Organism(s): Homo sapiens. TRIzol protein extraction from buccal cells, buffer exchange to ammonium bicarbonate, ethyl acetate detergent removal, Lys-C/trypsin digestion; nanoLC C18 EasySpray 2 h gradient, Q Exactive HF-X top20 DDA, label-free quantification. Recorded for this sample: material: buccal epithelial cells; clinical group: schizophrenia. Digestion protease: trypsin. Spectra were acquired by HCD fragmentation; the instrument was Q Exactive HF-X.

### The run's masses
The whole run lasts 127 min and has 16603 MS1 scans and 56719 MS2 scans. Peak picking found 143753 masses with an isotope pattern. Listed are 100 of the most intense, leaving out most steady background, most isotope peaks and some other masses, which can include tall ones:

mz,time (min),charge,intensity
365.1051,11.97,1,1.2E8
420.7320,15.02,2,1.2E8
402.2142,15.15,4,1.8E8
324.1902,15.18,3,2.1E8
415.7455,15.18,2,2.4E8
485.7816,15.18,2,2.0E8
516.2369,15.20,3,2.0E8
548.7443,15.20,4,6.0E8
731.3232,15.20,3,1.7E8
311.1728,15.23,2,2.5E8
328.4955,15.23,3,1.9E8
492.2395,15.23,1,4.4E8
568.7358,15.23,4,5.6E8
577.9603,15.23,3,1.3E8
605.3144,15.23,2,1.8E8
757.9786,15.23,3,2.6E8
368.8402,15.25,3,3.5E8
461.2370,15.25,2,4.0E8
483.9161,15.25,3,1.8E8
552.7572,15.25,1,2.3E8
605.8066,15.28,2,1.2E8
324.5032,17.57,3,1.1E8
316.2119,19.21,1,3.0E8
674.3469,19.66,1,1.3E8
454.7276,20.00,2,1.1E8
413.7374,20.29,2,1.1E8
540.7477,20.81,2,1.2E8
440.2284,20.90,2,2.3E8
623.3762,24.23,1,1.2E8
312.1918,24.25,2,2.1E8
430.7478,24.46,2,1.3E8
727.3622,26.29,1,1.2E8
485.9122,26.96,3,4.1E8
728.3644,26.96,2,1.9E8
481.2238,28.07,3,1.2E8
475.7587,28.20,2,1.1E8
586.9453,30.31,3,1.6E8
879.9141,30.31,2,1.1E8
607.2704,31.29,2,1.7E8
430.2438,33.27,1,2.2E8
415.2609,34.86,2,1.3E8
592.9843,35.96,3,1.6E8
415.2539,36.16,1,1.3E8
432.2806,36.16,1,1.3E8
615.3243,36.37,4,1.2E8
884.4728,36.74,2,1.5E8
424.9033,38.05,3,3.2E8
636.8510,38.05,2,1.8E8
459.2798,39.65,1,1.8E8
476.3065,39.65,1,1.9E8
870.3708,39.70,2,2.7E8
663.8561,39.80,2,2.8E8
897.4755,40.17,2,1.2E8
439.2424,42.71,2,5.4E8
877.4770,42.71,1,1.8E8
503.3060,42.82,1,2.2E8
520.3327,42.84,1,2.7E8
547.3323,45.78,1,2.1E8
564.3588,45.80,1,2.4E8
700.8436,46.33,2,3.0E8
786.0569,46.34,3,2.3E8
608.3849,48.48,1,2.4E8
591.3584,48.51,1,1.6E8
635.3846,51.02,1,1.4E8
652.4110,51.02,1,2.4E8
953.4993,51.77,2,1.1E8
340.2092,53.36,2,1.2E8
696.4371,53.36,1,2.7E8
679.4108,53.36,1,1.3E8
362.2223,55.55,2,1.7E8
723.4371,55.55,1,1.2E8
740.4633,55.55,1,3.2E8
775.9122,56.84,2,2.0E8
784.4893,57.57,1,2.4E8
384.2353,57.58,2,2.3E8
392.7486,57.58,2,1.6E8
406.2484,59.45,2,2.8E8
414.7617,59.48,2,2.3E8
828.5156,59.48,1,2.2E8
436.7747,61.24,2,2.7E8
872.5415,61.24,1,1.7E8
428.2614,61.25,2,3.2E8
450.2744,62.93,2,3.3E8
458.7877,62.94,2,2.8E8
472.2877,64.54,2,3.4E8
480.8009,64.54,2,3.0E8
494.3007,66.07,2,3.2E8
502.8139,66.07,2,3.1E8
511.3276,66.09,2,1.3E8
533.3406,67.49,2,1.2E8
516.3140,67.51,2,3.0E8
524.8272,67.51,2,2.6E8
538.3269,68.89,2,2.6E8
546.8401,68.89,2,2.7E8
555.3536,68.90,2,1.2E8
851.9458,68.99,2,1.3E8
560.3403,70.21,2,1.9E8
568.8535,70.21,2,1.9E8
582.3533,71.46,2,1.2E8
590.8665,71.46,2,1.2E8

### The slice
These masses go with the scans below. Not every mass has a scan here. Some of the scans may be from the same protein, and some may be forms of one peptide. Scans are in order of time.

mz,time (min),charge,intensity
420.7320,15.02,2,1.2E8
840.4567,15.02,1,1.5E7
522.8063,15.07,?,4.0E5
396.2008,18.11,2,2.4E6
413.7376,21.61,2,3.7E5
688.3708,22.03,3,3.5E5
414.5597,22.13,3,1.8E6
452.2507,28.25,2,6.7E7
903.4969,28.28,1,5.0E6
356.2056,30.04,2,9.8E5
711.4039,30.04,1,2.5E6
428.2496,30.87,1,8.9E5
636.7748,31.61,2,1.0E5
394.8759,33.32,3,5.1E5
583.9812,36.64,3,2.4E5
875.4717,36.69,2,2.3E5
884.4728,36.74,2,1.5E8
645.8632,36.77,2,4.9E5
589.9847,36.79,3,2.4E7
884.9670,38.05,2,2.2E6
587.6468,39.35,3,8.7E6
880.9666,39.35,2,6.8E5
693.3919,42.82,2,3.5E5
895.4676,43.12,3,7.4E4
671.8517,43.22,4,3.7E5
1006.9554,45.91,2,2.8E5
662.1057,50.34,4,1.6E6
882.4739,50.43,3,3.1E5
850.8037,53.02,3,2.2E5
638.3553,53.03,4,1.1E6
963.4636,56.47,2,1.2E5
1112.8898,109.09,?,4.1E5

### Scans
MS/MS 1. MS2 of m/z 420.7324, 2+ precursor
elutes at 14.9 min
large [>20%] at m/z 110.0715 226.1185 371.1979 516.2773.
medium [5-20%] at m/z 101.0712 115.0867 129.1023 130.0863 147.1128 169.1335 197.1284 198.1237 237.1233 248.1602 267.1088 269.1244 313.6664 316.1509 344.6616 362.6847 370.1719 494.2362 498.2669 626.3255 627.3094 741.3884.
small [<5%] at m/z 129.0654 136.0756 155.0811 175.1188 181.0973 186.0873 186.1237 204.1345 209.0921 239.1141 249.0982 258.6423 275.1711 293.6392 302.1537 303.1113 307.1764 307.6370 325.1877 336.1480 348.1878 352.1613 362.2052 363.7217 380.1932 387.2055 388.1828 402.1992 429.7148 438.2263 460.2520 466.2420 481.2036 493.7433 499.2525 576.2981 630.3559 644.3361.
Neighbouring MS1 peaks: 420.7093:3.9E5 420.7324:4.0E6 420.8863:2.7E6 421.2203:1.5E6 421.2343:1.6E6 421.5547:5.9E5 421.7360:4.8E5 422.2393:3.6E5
Candidate: VPQPGNTK (0.99)
From: Small proline-rich protein 3 (SPRR3, Q9UBC9)
Identified fragments:
- imm. Q, 101.0712
- y1-H2O, 129.1023
- y1-NH3, 130.0863
- y1, 147.1128
- internal PG, 155.0811
- a2, 169.1335
- b2, 197.1284
- internal PQ-CO, 198.1237
- internal PQ, 226.1185
- y2, 248.1602
- y5++, 258.6423
- internal PGN, 269.1244
- b3-H2O, 307.1764
- y6-H2O++, 313.6664
- b3, 325.1877
- y3, 362.2052
- y7-NH3++, 362.6847
- internal PGNT, 370.1719
- y7++, 371.1979
- internal PQPG, 380.1932
- y4-NH3, 402.1992
- internal PQPGN, 494.2362
- y5-H2O, 498.2669
- y5-NH3, 499.2525
- y5, 516.2773
- y6-H2O, 626.3255
- y6-NH3, 627.3094
- y6, 644.3361
- y7, 741.3884

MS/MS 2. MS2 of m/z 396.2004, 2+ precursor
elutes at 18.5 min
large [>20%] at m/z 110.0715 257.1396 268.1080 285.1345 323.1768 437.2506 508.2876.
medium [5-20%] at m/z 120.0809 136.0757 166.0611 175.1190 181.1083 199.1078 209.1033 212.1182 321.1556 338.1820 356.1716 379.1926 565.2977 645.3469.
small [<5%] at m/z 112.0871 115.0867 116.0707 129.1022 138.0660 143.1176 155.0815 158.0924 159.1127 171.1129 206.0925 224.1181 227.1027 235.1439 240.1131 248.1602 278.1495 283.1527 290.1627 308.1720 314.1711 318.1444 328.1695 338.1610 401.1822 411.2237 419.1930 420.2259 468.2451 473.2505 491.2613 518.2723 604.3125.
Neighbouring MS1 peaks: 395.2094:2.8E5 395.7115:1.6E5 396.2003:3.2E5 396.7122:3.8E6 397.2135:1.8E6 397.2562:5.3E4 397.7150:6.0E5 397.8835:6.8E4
Candidate: PEPGYTK (0.55); or other (0.45)
From: Small proline-rich protein 3 (SPRR3, Q9UBC9), if the peptide is right
Identified fragments:
- y1-H2O, 129.1022
- imm. Y, 136.0757
- a2, 199.1078
- b2, 227.1027
- y2, 248.1602
- y5++, 283.1527
- y3, 411.2237
- y4, 468.2451
- y5, 565.2977

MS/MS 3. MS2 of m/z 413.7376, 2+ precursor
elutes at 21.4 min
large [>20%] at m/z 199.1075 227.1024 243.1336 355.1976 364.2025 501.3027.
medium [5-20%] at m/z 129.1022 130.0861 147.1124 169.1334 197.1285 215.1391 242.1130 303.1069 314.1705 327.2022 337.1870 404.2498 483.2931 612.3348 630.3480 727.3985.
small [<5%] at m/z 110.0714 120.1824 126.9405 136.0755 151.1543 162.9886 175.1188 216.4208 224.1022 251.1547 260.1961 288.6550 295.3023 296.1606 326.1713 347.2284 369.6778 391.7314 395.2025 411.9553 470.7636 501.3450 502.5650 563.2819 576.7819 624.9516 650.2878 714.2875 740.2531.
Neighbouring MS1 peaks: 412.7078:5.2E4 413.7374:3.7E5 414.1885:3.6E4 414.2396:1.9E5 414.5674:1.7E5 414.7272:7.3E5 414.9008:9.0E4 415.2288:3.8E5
Candidate: VPEPGSIK (0.99)
From: Small proline-rich protein 3 (SPRR3, Q9UBC9)
Identified fragments:
- y1-H2O, 129.1022
- y1-NH3, 130.0861
- y1, 147.1124
- a2, 169.1334
- b2, 197.1285
- internal PE-CO, 199.1075
- internal PGS-H2O, 224.1022
- internal PE, 227.1024
- internal PGS, 242.1130
- y5++, 251.1547
- y2, 260.1961
- b3, 326.1713
- y3, 347.2284
- y7-H2O++, 355.1976
- y7++, 364.2025
- y4, 404.2498
- y5-H2O, 483.2931
- y5, 501.3027
- y6-H2O, 612.3348
- y6, 630.3480
- y7, 727.3985

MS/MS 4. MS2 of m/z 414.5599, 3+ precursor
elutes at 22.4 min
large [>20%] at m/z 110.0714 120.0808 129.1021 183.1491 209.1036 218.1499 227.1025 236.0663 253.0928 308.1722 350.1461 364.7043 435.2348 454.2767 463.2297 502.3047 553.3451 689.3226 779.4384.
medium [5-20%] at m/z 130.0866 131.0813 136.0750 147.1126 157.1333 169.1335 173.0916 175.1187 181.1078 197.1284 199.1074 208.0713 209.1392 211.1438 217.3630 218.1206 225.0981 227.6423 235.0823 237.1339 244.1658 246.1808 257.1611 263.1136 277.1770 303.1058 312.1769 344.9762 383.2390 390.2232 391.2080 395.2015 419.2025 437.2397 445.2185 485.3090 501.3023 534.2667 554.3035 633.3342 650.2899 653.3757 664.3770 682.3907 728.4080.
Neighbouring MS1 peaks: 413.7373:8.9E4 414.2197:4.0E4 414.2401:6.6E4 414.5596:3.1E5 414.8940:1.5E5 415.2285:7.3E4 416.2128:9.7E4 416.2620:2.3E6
Candidate: DHPLPEVAHVK (0.99)
From: Cytochrome c oxidase subunit 4 isoform 1, mitochondrial (COX4I1, P13073)
Identified fragments:
- imm. H, 110.0714
- y1-H2O, 129.1021
- y1-NH3, 130.0866
- y1, 147.1126
- internal AH-CO, 181.1078
- internal PL-CO, 183.1491
- internal PE-CO, 199.1074
- internal AH, 209.1036
- internal HV-CO, 209.1392
- internal PL, 211.1438
- a2, 225.0981
- internal PE, 227.1025
- y4++, 227.6423
- b2-H2O, 235.0823
- internal HV, 237.1339
- y2, 246.1808
- b2, 253.0928
- y5++, 277.1770
- internal VAH, 308.1722
- b3, 350.1461
- y3, 383.2390
- y7++, 390.2232
- a4, 435.2348
- internal PLPE, 437.2397
- b4-H2O, 445.2185
- y4, 454.2767
- b4, 463.2297
- internal PEVAH, 534.2667
- y5, 553.3451
- internal PEVAHV, 633.3342
- y6-H2O, 664.3770
- y6, 682.3907
- b6, 689.3226
- y7, 779.4384

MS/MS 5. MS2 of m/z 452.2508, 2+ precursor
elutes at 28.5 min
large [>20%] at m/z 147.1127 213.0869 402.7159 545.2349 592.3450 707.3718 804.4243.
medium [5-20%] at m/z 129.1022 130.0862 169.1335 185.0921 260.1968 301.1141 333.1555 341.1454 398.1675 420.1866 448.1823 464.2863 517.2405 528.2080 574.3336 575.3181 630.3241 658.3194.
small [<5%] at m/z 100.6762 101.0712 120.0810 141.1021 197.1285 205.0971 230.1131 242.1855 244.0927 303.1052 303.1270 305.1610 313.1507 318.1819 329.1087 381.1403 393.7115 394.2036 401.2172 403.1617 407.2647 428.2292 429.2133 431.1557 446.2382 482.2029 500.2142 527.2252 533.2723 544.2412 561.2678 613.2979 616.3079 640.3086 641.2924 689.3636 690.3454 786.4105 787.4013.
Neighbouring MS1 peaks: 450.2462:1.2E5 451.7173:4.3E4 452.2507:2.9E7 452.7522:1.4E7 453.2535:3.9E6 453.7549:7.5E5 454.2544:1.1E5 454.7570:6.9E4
Candidate: VPDQGFIK (0.99)
From: Small proline-rich protein 3 (SPRR3, Q9UBC9)
Identified fragments:
- imm. Q, 101.0712
- imm. F, 120.0810
- y1-H2O, 129.1022
- y1-NH3, 130.0862
- y1, 147.1127
- a2, 169.1335
- internal PD-CO, 185.0921
- b2, 197.1285
- internal GF, 205.0971
- internal PD, 213.0869
- y2-H2O, 242.1855
- internal DQ, 244.0927
- y2, 260.1968
- internal DQG, 301.1141
- internal GFI, 318.1819
- internal QGF, 333.1555
- internal PDQ, 341.1454
- y7-H2O++, 393.7115
- y7-NH3++, 394.2036
- internal PDQG, 398.1675
- y7++, 402.7159
- y3, 407.2647
- internal QGFI, 446.2382
- internal DQGF, 448.1823
- y4, 464.2863
- internal PDQGF, 545.2349
- y5-NH3, 575.3181
- y5, 592.3450
- internal PDQGFI, 658.3194
- y6-H2O, 689.3636
- y6-NH3, 690.3454
- y6, 707.3718
- y7-H2O, 786.4105
- y7-NH3, 787.4013
- y7, 804.4243

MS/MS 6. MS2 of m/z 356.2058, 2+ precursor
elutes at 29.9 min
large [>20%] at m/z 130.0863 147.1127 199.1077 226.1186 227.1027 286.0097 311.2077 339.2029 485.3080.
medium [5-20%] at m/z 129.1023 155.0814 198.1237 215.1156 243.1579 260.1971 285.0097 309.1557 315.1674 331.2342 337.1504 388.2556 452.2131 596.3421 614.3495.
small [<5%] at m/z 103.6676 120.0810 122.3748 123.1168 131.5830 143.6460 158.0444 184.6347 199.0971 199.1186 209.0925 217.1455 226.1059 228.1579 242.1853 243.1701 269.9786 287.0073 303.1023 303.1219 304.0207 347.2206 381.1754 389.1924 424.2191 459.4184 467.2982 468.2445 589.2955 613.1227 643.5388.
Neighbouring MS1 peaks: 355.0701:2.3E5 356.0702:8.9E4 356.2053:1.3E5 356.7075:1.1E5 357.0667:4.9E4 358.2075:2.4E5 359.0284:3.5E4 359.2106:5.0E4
Candidate: PEPGAIK (0.99)
From: Small proline-rich protein 3 (SPRR3, Q9UBC9)
Identified fragments:
- y1-H2O, 129.1023
- y1-NH3, 130.0863
- y1, 147.1127
- internal PG, 155.0814
- a2, 199.1077
- b2-H2O, 209.0925
- internal PGA, 226.1186
- b2, 227.1027
- y2-H2O, 242.1853
- y5++, 243.1579
- y2-NH3, 243.1701
- y2, 260.1971
- y3, 331.2342
- internal PGAI, 339.2029
- b4, 381.1754
- y4, 388.2556
- a5, 424.2191
- b5, 452.2131
- y5, 485.3080
- y6-H2O, 596.3421
- y6, 614.3495

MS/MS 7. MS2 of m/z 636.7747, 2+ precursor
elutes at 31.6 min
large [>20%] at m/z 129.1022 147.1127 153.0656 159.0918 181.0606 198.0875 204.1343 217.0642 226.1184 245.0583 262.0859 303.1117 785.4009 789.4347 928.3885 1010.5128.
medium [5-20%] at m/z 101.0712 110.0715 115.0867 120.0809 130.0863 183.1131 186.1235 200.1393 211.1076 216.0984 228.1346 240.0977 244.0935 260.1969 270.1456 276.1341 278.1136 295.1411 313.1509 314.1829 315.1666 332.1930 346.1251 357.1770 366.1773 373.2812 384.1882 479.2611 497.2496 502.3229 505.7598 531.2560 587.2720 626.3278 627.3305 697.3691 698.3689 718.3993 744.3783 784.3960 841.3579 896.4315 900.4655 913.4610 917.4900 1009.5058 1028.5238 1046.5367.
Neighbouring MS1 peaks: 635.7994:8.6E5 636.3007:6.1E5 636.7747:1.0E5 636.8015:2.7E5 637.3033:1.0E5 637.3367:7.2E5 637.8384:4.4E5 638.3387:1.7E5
Candidate: ASWSSLSM[+31.9898]DEK (0.40); or other (0.60)
From: Cytochrome c oxidase subunit 4 isoform 1, mitochondrial (COX4I1, P13073), if the peptide is right
Identified fragments:
- y1-H2O, 129.1022
- y1-NH3, 130.0863
- y1, 147.1127
- imm. W, 159.0918
- y7, 841.3579
- y8, 928.3885

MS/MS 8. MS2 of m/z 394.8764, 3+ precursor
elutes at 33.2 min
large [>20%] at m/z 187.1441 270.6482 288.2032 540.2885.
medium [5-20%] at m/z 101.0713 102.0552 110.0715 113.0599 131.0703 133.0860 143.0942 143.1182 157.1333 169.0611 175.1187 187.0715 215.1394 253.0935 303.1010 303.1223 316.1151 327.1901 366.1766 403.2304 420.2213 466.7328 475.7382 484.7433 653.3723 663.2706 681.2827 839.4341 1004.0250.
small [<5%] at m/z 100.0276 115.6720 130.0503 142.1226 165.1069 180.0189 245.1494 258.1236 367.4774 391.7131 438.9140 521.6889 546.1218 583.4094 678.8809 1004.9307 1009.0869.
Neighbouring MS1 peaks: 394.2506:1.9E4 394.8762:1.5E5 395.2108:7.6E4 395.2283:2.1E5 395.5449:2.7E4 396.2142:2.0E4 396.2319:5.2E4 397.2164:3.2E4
Candidate: TLEGELHDLR (0.99)
From: Prelamin-A/C (LMNA, P02545)
Identified fragments:
- imm. E, 102.0552
- imm. H, 110.0715
- internal EG-H2O, 169.0611
- y1, 175.1187
- internal EG, 187.0715
- a2, 187.1441
- b2, 215.1394
- internal HD, 253.0935
- y4++, 270.6482
- y2, 288.2032
- internal EGE, 316.1151
- y5++, 327.1901
- internal LHD, 366.1766
- y6++, 391.7131
- y3, 403.2304
- y7++, 420.2213
- y8-H2O++, 475.7382
- y8++, 484.7433
- y4, 540.2885
- y5, 653.3723
- y7, 839.4341

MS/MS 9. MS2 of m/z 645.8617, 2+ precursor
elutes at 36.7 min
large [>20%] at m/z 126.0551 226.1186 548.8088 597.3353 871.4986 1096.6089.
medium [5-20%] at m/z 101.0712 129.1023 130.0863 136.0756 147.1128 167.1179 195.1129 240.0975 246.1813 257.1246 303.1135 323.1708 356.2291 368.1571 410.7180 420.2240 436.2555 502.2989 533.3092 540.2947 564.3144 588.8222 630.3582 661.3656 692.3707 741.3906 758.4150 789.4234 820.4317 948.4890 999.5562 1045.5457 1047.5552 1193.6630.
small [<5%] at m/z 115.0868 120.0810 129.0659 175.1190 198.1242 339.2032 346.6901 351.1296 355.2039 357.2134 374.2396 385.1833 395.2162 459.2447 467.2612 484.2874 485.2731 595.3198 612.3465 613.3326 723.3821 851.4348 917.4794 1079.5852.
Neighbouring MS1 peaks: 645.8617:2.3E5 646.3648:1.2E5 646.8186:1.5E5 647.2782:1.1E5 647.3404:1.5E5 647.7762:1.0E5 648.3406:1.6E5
Candidate: PPPQLQQQQVK (0.99)
From: Small proline-rich protein 3 (SPRR3, Q9UBC9) (or a close relative)
Identified fragments:
- imm. Q, 101.0712
- y1-H2O, 129.1023
- y1-NH3, 130.0863
- y1, 147.1128
- a2, 167.1179
- b2, 195.1129
- internal PQ-CO, 198.1242
- internal PQ, 226.1186
- y2, 246.1813
- internal QQ, 257.1246
- internal PPQ, 323.1708
- internal PQL, 339.2032
- y3-H2O, 356.2291
- y3-NH3, 357.2134
- y3, 374.2396
- internal QQQ, 385.1833
- b4, 420.2240
- y7++, 436.2555
- internal PQLQ, 467.2612
- y4-H2O, 484.2874
- y4-NH3, 485.2731
- y4, 502.2989
- b5, 533.3092
- y9-NH3++, 540.2947
- y9++, 548.8088
- internal PPQLQ, 564.3144
- y10-NH3++, 588.8222
- internal PQLQQ, 595.3198
- y10++, 597.3353
- y5-NH3, 613.3326
- y5, 630.3582
- b6, 661.3656
- internal PPQLQQ, 692.3707
- internal PQLQQQ, 723.3821
- y6-NH3, 741.3906
- y6, 758.4150
- b7, 789.4234
- y7, 871.4986
- b8, 917.4794
- y8, 999.5562
- b9, 1045.5457
- y9-NH3, 1079.5852
- y9, 1096.6089
- y10, 1193.6630

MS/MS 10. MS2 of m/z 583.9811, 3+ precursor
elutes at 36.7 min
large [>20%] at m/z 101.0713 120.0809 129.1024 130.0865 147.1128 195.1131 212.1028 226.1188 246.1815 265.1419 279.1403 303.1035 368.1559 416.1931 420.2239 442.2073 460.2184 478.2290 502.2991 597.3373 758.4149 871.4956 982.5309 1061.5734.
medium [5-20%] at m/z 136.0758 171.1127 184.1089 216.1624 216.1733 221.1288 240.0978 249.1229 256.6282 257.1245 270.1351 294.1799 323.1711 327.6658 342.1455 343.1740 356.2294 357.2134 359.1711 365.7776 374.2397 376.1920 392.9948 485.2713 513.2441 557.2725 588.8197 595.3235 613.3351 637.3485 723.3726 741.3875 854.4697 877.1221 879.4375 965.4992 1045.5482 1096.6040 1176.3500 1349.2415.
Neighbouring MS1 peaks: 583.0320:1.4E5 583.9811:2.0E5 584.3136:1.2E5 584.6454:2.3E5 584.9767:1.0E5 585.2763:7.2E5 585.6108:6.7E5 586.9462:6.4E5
Compared with scan 9, this peptide measures about 459.21 Da heavier. Recurring here: that scan's y1, y2, y3, y4, y6, y7, y9 and y10++. Moved by the same mass: scan 9's b4 to 879.4375 (b8 here).
Candidate: QT[-18.0106]FTPPPQLQQQQVK (0.70); or QTFT[-18.0106]PPPQLQQQQVK (0.15); or other (0.15)
From: Small proline-rich protein 3 (SPRR3, Q9UBC9)
Identified fragments (top candidate):
- a1, 101.0713
- imm. F, 120.0809
- y1-H2O, 129.1024
- y1-NH3, 130.0865
- y1, 147.1128
- a2, 184.1089
- internal PP, 195.1131
- b2, 212.1028
- internal FT-CO, 221.1288
- internal PQ, 226.1188
- y2, 246.1815
- internal FT, 249.1229
- internal QQ, 257.1245
- internal PPQ, 323.1711
- b3-NH3, 342.1455
- y3-H2O, 356.2294
- y3-NH3, 357.2134
- b3, 359.1711
- y3, 374.2397
- internal PPPQ, 420.2239
- b4-H2O, 442.2073
- b4, 460.2184
- y4-NH3, 485.2713
- y4, 502.2991
- internal QQQQ, 513.2441
- b5, 557.2725
- y10-NH3++, 588.8197
- internal PQLQQ, 595.3235
- y10++, 597.3373
- y5-NH3, 613.3351
- y11-NH3++, 637.3485
- y6-NH3, 741.3875
- y6, 758.4149
- y7-NH3, 854.4697
- y7, 871.4956
- b8, 879.4375
- y8-NH3, 982.5309
- y9, 1096.6040

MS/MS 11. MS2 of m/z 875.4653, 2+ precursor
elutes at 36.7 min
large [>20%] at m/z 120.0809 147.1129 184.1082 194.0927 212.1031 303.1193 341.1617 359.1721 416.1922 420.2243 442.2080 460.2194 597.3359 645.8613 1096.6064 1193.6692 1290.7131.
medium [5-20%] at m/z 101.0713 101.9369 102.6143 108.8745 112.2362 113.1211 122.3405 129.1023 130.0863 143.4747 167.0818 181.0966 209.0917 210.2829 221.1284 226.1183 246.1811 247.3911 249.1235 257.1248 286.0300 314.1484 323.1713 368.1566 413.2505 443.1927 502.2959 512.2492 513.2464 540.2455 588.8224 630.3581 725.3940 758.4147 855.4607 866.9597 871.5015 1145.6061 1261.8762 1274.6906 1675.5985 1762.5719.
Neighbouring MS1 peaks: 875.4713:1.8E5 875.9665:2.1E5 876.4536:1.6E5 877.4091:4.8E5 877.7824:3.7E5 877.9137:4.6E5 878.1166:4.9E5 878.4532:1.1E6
Compared with scan 9, the neutral mass is about 459.21 Da heavier. The peaks in common include that scan's y2, y4, y5, y6, y7, y9, y10 and y10++.
Candidate: QT[-18.0106]FTPPPQLQQQQVK (0.90)
From: Small proline-rich protein 3 (SPRR3, Q9UBC9)
Identified fragments:
- a1, 101.0713
- imm. F, 120.0809
- y1-H2O, 129.1023
- y1-NH3, 130.0863
- y1, 147.1129
- a2, 184.1082
- b2-H2O, 194.0927
- b2, 212.1031
- internal FT-CO, 221.1284
- internal PQ, 226.1183
- y2, 246.1811
- internal FT, 249.1235
- internal QQ, 257.1248
- internal PPQ, 323.1713
- b3-H2O, 341.1617
- b3, 359.1721
- internal PPPQ, 420.2243
- b4-H2O, 442.2080
- b4-NH3, 443.1927
- b4, 460.2194
- y4, 502.2959
- b5-NH3, 540.2455
- y10-NH3++, 588.8224
- y10++, 597.3359
- y5, 630.3581
- y11++, 645.8613
- y6, 758.4147
- precursor-NH3++, 866.9597
- y7, 871.5015
- y9, 1096.6064
- y10, 1193.6692
- y11, 1290.7131

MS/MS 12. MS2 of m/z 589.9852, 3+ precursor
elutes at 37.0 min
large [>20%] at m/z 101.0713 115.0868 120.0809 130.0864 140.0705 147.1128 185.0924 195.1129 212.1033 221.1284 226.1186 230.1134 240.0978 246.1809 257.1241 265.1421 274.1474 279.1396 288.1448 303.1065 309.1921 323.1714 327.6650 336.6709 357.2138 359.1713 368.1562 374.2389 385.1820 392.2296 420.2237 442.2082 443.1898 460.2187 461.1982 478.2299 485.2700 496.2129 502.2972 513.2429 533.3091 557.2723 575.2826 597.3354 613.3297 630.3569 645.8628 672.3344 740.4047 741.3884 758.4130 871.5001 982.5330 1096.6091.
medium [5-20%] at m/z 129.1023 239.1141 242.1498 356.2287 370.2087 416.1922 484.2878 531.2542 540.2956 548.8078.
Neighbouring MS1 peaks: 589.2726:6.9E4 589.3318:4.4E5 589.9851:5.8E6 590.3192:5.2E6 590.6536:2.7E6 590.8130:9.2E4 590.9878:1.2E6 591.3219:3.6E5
Against scan 11, the neutral mass is about 18.02 Da heavier. Shared peaks include that scan's y2, y4, y5, y6, y7, y9, y10++ and y11++. Moved by the same mass: scan 11's b2 to 230.1134, b4 to 478.2299.
Candidate: QTFTPPPQLQQQQVK (0.99)
From: Small proline-rich protein 3 (SPRR3, Q9UBC9)
Identified fragments:
- a1, 101.0713
- imm. F, 120.0809
- y1-H2O, 129.1023
- y1-NH3, 130.0864
- y1, 147.1128
- internal PP, 195.1129
- b2-H2O, 212.1033
- internal PQ, 226.1186
- b2, 230.1134
- internal QL, 242.1498
- y2, 246.1809
- internal QQ, 257.1241
- internal PPQ, 323.1714
- y3-H2O, 356.2287
- y3-NH3, 357.2138
- b3-H2O, 359.1713
- internal QLQ, 370.2087
- y3, 374.2389
- internal QQQ, 385.1820
- internal PPPQ, 420.2237
- b4-H2O, 460.2187
- b4-NH3, 461.1982
- b4, 478.2299
- y4-H2O, 484.2878
- y4-NH3, 485.2700
- y4, 502.2972
- internal QQQQ, 513.2429
- internal PPPQL, 533.3091
- y9-NH3++, 540.2956
- y9++, 548.8078
- b5-H2O, 557.2723
- b5, 575.2826
- y10++, 597.3354
- y5-NH3, 613.3297
- y5, 630.3569
- y11++, 645.8628
- b6, 672.3344
- y6-NH3, 741.3884
- y6, 758.4130
- y7, 871.5001
- y8-NH3, 982.5330
- y9, 1096.6091

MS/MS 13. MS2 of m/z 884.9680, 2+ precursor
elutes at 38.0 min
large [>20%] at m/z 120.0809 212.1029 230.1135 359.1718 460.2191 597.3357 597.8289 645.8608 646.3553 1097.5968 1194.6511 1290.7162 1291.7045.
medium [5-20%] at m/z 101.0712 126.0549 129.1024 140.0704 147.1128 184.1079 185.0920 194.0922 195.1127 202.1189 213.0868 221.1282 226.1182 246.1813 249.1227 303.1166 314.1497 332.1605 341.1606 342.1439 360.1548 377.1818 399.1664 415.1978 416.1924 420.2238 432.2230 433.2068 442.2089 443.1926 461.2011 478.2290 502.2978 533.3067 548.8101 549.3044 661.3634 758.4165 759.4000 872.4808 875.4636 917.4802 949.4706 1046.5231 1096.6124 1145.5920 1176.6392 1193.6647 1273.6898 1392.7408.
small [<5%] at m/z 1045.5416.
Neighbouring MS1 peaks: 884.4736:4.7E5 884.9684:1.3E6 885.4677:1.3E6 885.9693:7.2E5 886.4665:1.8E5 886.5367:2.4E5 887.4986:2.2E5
Compared with scan 12, the neutral mass is about 0.99 Da heavier. Recurring here: that scan's b2, b4, y1, y2 and y4. Moved by the same mass, divided by the ion's charge: scan 12's y6 to 759.4000, y7 to 872.4808, y9 to 1097.5968, y9++ to 549.3044, y10++ to 597.8289.
Candidate: QTFTPPPQLQQ[+0.9840]QQVK (0.50); or QTFTPPPQLQ[+0.9840]QQQVK (0.40)
From: Small proline-rich protein 3 (SPRR3, Q9UBC9)
Identified fragments (top candidate):
- a1, 101.0712
- imm. F, 120.0809
- y1-H2O, 129.1024
- y1, 147.1128
- internal PP, 195.1127
- a2, 202.1189
- b2-H2O, 212.1029
- b2-NH3, 213.0868
- internal TF-CO, 221.1282
- internal PQ, 226.1182
- b2, 230.1135
- y2, 246.1813
- internal TF, 249.1227
- b3-H2O, 359.1718
- b3-NH3, 360.1548
- b3, 377.1818
- internal PPPQ, 420.2238
- b4-H2O, 460.2191
- b4-NH3, 461.2011
- b4, 478.2290
- y4, 502.2978
- internal PPPQL, 533.3067
- y9++, 549.3044
- y10++, 597.8289
- y11++, 646.3553
- internal PPPQLQ, 661.3634
- y6, 759.4000
- y7, 872.4808
- y9, 1097.5968
- y10, 1194.6511
- y11, 1291.7045
- y12, 1392.7408

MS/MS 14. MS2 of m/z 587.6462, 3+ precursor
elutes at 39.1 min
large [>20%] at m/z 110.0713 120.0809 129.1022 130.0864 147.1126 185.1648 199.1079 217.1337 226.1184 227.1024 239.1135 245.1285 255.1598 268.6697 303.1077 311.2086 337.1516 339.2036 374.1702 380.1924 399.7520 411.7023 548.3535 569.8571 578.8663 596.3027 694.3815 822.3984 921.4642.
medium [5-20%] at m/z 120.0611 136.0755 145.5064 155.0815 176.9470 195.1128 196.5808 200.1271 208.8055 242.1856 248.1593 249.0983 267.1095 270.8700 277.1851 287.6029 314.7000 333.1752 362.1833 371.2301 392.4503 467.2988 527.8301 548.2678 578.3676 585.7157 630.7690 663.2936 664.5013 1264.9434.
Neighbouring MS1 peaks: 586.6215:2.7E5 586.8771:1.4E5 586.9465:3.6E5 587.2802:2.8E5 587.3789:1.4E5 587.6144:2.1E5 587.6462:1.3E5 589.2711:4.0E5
Candidate: FPEPGAIKVPEQGYTK (0.90)
From: Small proline-rich protein 3 (SPRR3, Q9UBC9)
Identified fragments:
- imm. F, 120.0809
- y1-H2O, 129.1022
- y1-NH3, 130.0864
- imm. Y, 136.0755
- y1, 147.1126
- a2, 217.1337
- internal PGA, 226.1184
- b2, 245.1285
- y2, 248.1593
- internal PGAI, 339.2036
- b3, 374.1702
- y7++, 411.7023
- internal PGAIK, 467.2988
- y5, 596.3027
- y13++, 694.3815
- y7, 822.3984
- y8, 921.4642

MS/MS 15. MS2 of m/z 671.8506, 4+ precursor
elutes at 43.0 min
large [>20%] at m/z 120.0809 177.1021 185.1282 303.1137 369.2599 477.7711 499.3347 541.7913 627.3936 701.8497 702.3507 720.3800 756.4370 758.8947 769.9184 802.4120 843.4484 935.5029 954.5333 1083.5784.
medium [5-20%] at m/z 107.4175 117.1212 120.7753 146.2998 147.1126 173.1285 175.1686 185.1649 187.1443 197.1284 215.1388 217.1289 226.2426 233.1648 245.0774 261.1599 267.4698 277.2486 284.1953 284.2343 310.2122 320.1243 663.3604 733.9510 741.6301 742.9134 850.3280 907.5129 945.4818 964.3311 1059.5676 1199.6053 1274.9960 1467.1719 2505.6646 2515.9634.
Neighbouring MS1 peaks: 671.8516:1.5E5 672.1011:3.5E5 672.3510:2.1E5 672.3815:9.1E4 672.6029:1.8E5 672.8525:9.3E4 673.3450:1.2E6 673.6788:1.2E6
Candidate: VLRPPGGGSNFSLGFDEPTEQPVRK (0.90)
From: Jupiter microtubule associated homolog 1 (JPT1, Q9UK76)
Identified fragments:
- imm. F, 120.0809
- y1, 147.1126
- a2, 185.1649
- internal GFD, 320.1243
- b3, 369.2599
- y8++, 477.7711
- y4, 499.3347
- b11++, 541.7913
- y5, 627.3936
- y12++, 701.8497
- y12++ isotope, 702.3507
- y6, 756.4370
- a10, 907.5129
- b10, 935.5029
- y8, 954.5333
- y9, 1083.5784

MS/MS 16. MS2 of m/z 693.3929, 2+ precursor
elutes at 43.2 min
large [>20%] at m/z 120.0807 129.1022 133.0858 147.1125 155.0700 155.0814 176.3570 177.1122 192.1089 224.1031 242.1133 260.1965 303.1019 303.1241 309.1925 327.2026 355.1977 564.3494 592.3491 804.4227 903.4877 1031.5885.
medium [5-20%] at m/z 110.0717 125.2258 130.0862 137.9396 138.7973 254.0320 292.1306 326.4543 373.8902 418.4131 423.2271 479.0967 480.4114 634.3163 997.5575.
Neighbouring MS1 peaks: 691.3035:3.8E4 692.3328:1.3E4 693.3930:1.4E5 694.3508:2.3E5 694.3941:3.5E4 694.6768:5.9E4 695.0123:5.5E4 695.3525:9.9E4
Relative to scan 5, this peptide measures about 482.28 Da heavier. Recurring here: that scan's y1, y2, y5 and y7.
Candidate: PGSIKVPDQGFIK (0.99)
From: Small proline-rich protein 3 (SPRR3, Q9UBC9)
Identified fragments:
- imm. F, 120.0807
- y1-H2O, 129.1022
- y1-NH3, 130.0862
- y1, 147.1125
- b2, 155.0814
- b3-H2O, 224.1031
- b3, 242.1133
- y2, 260.1965
- a4, 327.2026
- b4, 355.1977
- b6-H2O, 564.3494
- y5, 592.3491
- y7, 804.4227
- y8, 903.4877
- y9, 1031.5885

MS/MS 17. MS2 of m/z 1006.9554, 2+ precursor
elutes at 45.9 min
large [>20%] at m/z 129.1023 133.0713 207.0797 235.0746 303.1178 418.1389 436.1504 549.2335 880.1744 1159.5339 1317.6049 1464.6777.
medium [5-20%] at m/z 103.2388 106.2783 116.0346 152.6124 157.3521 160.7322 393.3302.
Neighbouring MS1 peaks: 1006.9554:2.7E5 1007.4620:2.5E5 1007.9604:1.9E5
Candidate: M[+31.9898]ASNIFGTPEENQASWAK (0.40); or other (0.60)
From: Jupiter microtubule associated homolog 1 (JPT1, Q9UK76), if the peptide is right
Identified fragments:
- y1-H2O, 129.1023
- a2, 207.0797
- b2, 235.0746
- b4-H2O, 418.1389
- b4, 436.1504
- b5, 549.2335
- y10, 1159.5339
- y12, 1317.6049
- y13, 1464.6777

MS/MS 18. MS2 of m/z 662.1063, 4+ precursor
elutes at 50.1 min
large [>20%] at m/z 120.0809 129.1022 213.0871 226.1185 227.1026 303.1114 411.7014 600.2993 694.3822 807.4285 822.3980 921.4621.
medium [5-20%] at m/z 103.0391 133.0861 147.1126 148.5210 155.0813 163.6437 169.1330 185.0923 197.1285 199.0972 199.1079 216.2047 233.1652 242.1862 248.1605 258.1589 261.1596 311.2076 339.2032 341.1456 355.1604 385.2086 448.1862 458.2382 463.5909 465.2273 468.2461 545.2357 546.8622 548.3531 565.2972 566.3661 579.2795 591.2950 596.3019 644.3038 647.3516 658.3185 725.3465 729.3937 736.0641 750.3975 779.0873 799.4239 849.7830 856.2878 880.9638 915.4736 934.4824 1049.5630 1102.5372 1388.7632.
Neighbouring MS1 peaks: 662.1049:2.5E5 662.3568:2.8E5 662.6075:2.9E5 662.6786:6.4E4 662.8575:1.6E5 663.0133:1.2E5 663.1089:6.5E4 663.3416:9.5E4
Against scan 14, this peptide measures about 884.48 Da heavier. Recurring here: scan 14's y1, y2, y5, y7, y7++, y8 and y13++.
Candidate: VPDQGFIKFPEPGAIKVPEQGYTK (0.99)
From: Small proline-rich protein 3 (SPRR3, Q9UBC9)
Identified fragments:
- imm. F, 120.0809
- y1-H2O, 129.1022
- y1, 147.1126
- internal PG, 155.0813
- a2, 169.1330
- internal PD-CO, 185.0923
- b2, 197.1285
- internal PE-CO, 199.1079
- internal PD, 213.0871
- internal PGA, 226.1185
- internal PE, 227.1026
- internal FI-CO, 233.1652
- internal IK, 242.1862
- y2, 248.1605
- internal FI, 261.1596
- internal PGAI, 339.2032
- internal PDQ, 341.1456
- internal PEQ, 355.1604
- y7++, 411.7014
- y4, 468.2461
- internal PDQGF, 545.2357
- internal PEPGAI, 565.2972
- internal PGAIKV, 566.3661
- y5-NH3, 579.2795
- y5, 596.3019
- b6, 644.3038
- internal PDQGFI, 658.3185
- y13++, 694.3822
- y6, 725.3465
- y20+++, 736.0641
- y15++, 807.4285
- y7, 822.3980
- y16++, 880.9638
- y8, 921.4621
- y9, 1049.5630

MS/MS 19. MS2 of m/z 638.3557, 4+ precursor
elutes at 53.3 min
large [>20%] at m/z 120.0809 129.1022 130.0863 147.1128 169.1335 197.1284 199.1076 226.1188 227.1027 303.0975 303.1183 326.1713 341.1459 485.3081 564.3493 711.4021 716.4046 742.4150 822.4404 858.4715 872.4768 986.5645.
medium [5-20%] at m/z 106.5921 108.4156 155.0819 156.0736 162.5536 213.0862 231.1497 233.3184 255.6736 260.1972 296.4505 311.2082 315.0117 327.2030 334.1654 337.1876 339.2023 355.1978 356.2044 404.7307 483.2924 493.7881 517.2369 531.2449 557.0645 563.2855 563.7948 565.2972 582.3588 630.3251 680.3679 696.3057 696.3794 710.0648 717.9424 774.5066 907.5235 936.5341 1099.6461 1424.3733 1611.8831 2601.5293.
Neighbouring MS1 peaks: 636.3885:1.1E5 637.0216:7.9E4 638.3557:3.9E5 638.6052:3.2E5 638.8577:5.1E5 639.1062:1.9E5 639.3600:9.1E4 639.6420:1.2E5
Relative to scan 5, this peptide measures about 1646.91 Da heavier. Recurring here: scan 5's b2, y1 and y2.
Candidate: VPEPGSIKVPDQGFIKFPEPGAIK (0.99)
From: Small proline-rich protein 3 (SPRR3, Q9UBC9)
Identified fragments:
- imm. F, 120.0809
- y1-H2O, 129.1022
- y1-NH3, 130.0863
- y1, 147.1128
- internal PG, 155.0819
- a2, 169.1335
- b2, 197.1284
- internal PE-CO, 199.1076
- internal PD, 213.0862
- internal PGA, 226.1188
- internal PE, 227.1027
- y2, 260.1972
- b3, 326.1713
- internal PGAI, 339.2023
- internal PDQ, 341.1459
- internal PGSI, 355.1978
- y7++, 356.2044
- b8++, 404.7307
- internal PGSIK, 483.2924
- y5, 485.3081
- y9++, 493.7881
- y21++++, 557.0645
- internal PEPGAI, 565.2972
- internal PGSIKV, 582.3588
- b7, 680.3679
- y20+++, 710.0648
- y7, 711.4021
- y13++, 716.4046
- y21+++, 742.4150
- y15++, 822.4404
- y8, 858.4715
- b9, 907.5235
- y9, 986.5645
- y10, 1099.6461

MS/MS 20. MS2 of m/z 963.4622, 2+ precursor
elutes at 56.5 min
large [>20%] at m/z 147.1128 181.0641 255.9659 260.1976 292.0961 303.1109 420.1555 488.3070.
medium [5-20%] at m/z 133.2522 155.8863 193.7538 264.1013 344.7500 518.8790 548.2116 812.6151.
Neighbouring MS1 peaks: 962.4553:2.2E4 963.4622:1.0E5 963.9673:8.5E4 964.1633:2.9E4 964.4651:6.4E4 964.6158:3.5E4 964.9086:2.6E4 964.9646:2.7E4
Candidate: M[+31.9898]QQQLDEYQELLDIK (0.40); or other (0.60)
From: Prelamin-A/C (LMNA, P02545), if the peptide is right
Identified fragments:
- y1, 147.1128
- y2, 260.1976
- a2, 264.1013
- b2, 292.0961
- b3, 420.1555
- y4, 488.3070
- b4, 548.2116

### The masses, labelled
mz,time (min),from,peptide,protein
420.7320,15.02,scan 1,VPQPGNTK,SPRR3
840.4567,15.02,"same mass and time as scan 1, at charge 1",VPQPGNTK,SPRR3
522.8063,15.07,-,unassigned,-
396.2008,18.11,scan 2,PEPGYTK (uncertain),"SPRR3, if the peptide is right"
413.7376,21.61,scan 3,VPEPGSIK,SPRR3
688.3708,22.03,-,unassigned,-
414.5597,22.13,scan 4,DHPLPEVAHVK,COX4I1
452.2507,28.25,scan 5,VPDQGFIK,SPRR3
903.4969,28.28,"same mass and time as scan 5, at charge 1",VPDQGFIK,SPRR3
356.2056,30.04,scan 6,PEPGAIK,SPRR3
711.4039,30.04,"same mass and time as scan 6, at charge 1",PEPGAIK,SPRR3
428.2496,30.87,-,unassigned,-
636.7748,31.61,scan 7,ASWSSLSM[+31.9898]DEK (only a guess),"COX4I1, if the peptide is right"
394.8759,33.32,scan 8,TLEGELHDLR,LMNA
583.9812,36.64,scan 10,QT[-18.0106]FTPPPQLQQQQVK (site uncertain),SPRR3
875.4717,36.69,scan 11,QT[-18.0106]FTPPPQLQQQQVK,SPRR3
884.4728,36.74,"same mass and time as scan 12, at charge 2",QTFTPPPQLQQQQVK,SPRR3
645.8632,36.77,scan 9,PPPQLQQQQVK,SPRR3 (or a close relative)
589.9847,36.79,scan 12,QTFTPPPQLQQQQVK,SPRR3
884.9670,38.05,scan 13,QTFTPPPQLQQ[+0.9840]QQVK (site uncertain),SPRR3
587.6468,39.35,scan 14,FPEPGAIKVPEQGYTK,SPRR3
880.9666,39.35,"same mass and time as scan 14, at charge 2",FPEPGAIKVPEQGYTK,SPRR3
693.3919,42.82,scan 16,PGSIKVPDQGFIK,SPRR3
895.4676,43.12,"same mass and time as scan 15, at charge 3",VLRPPGGGSNFSLGFDEPTEQPVRK,JPT1
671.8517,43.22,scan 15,VLRPPGGGSNFSLGFDEPTEQPVRK,JPT1
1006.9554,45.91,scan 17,M[+31.9898]ASNIFGTPEENQASWAK (only a guess),"JPT1, if the peptide is right"
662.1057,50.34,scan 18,VPDQGFIKFPEPGAIKVPEQGYTK,SPRR3
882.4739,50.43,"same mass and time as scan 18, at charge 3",VPDQGFIKFPEPGAIKVPEQGYTK,SPRR3
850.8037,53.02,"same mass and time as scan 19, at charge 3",VPEPGSIKVPDQGFIKFPEPGAIK,SPRR3
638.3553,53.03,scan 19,VPEPGSIKVPDQGFIKFPEPGAIK,SPRR3
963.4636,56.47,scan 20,M[+31.9898]QQQLDEYQELLDIK (only a guess),"LMNA, if the peptide is right"
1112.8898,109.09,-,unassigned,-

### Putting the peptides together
- Scans 1, 3, 5, 6, 9, 10, 11, 12, 13, 14, 16, 18 and 19: 10 peptides of Small proline-rich protein 3 (SPRR3, Q9UBC9). These scans cover residues 8-22, 45-52 and 109-140 of its 169 residues. 1 of the peptides could also come from a close relative. Scan 2 may belong here too.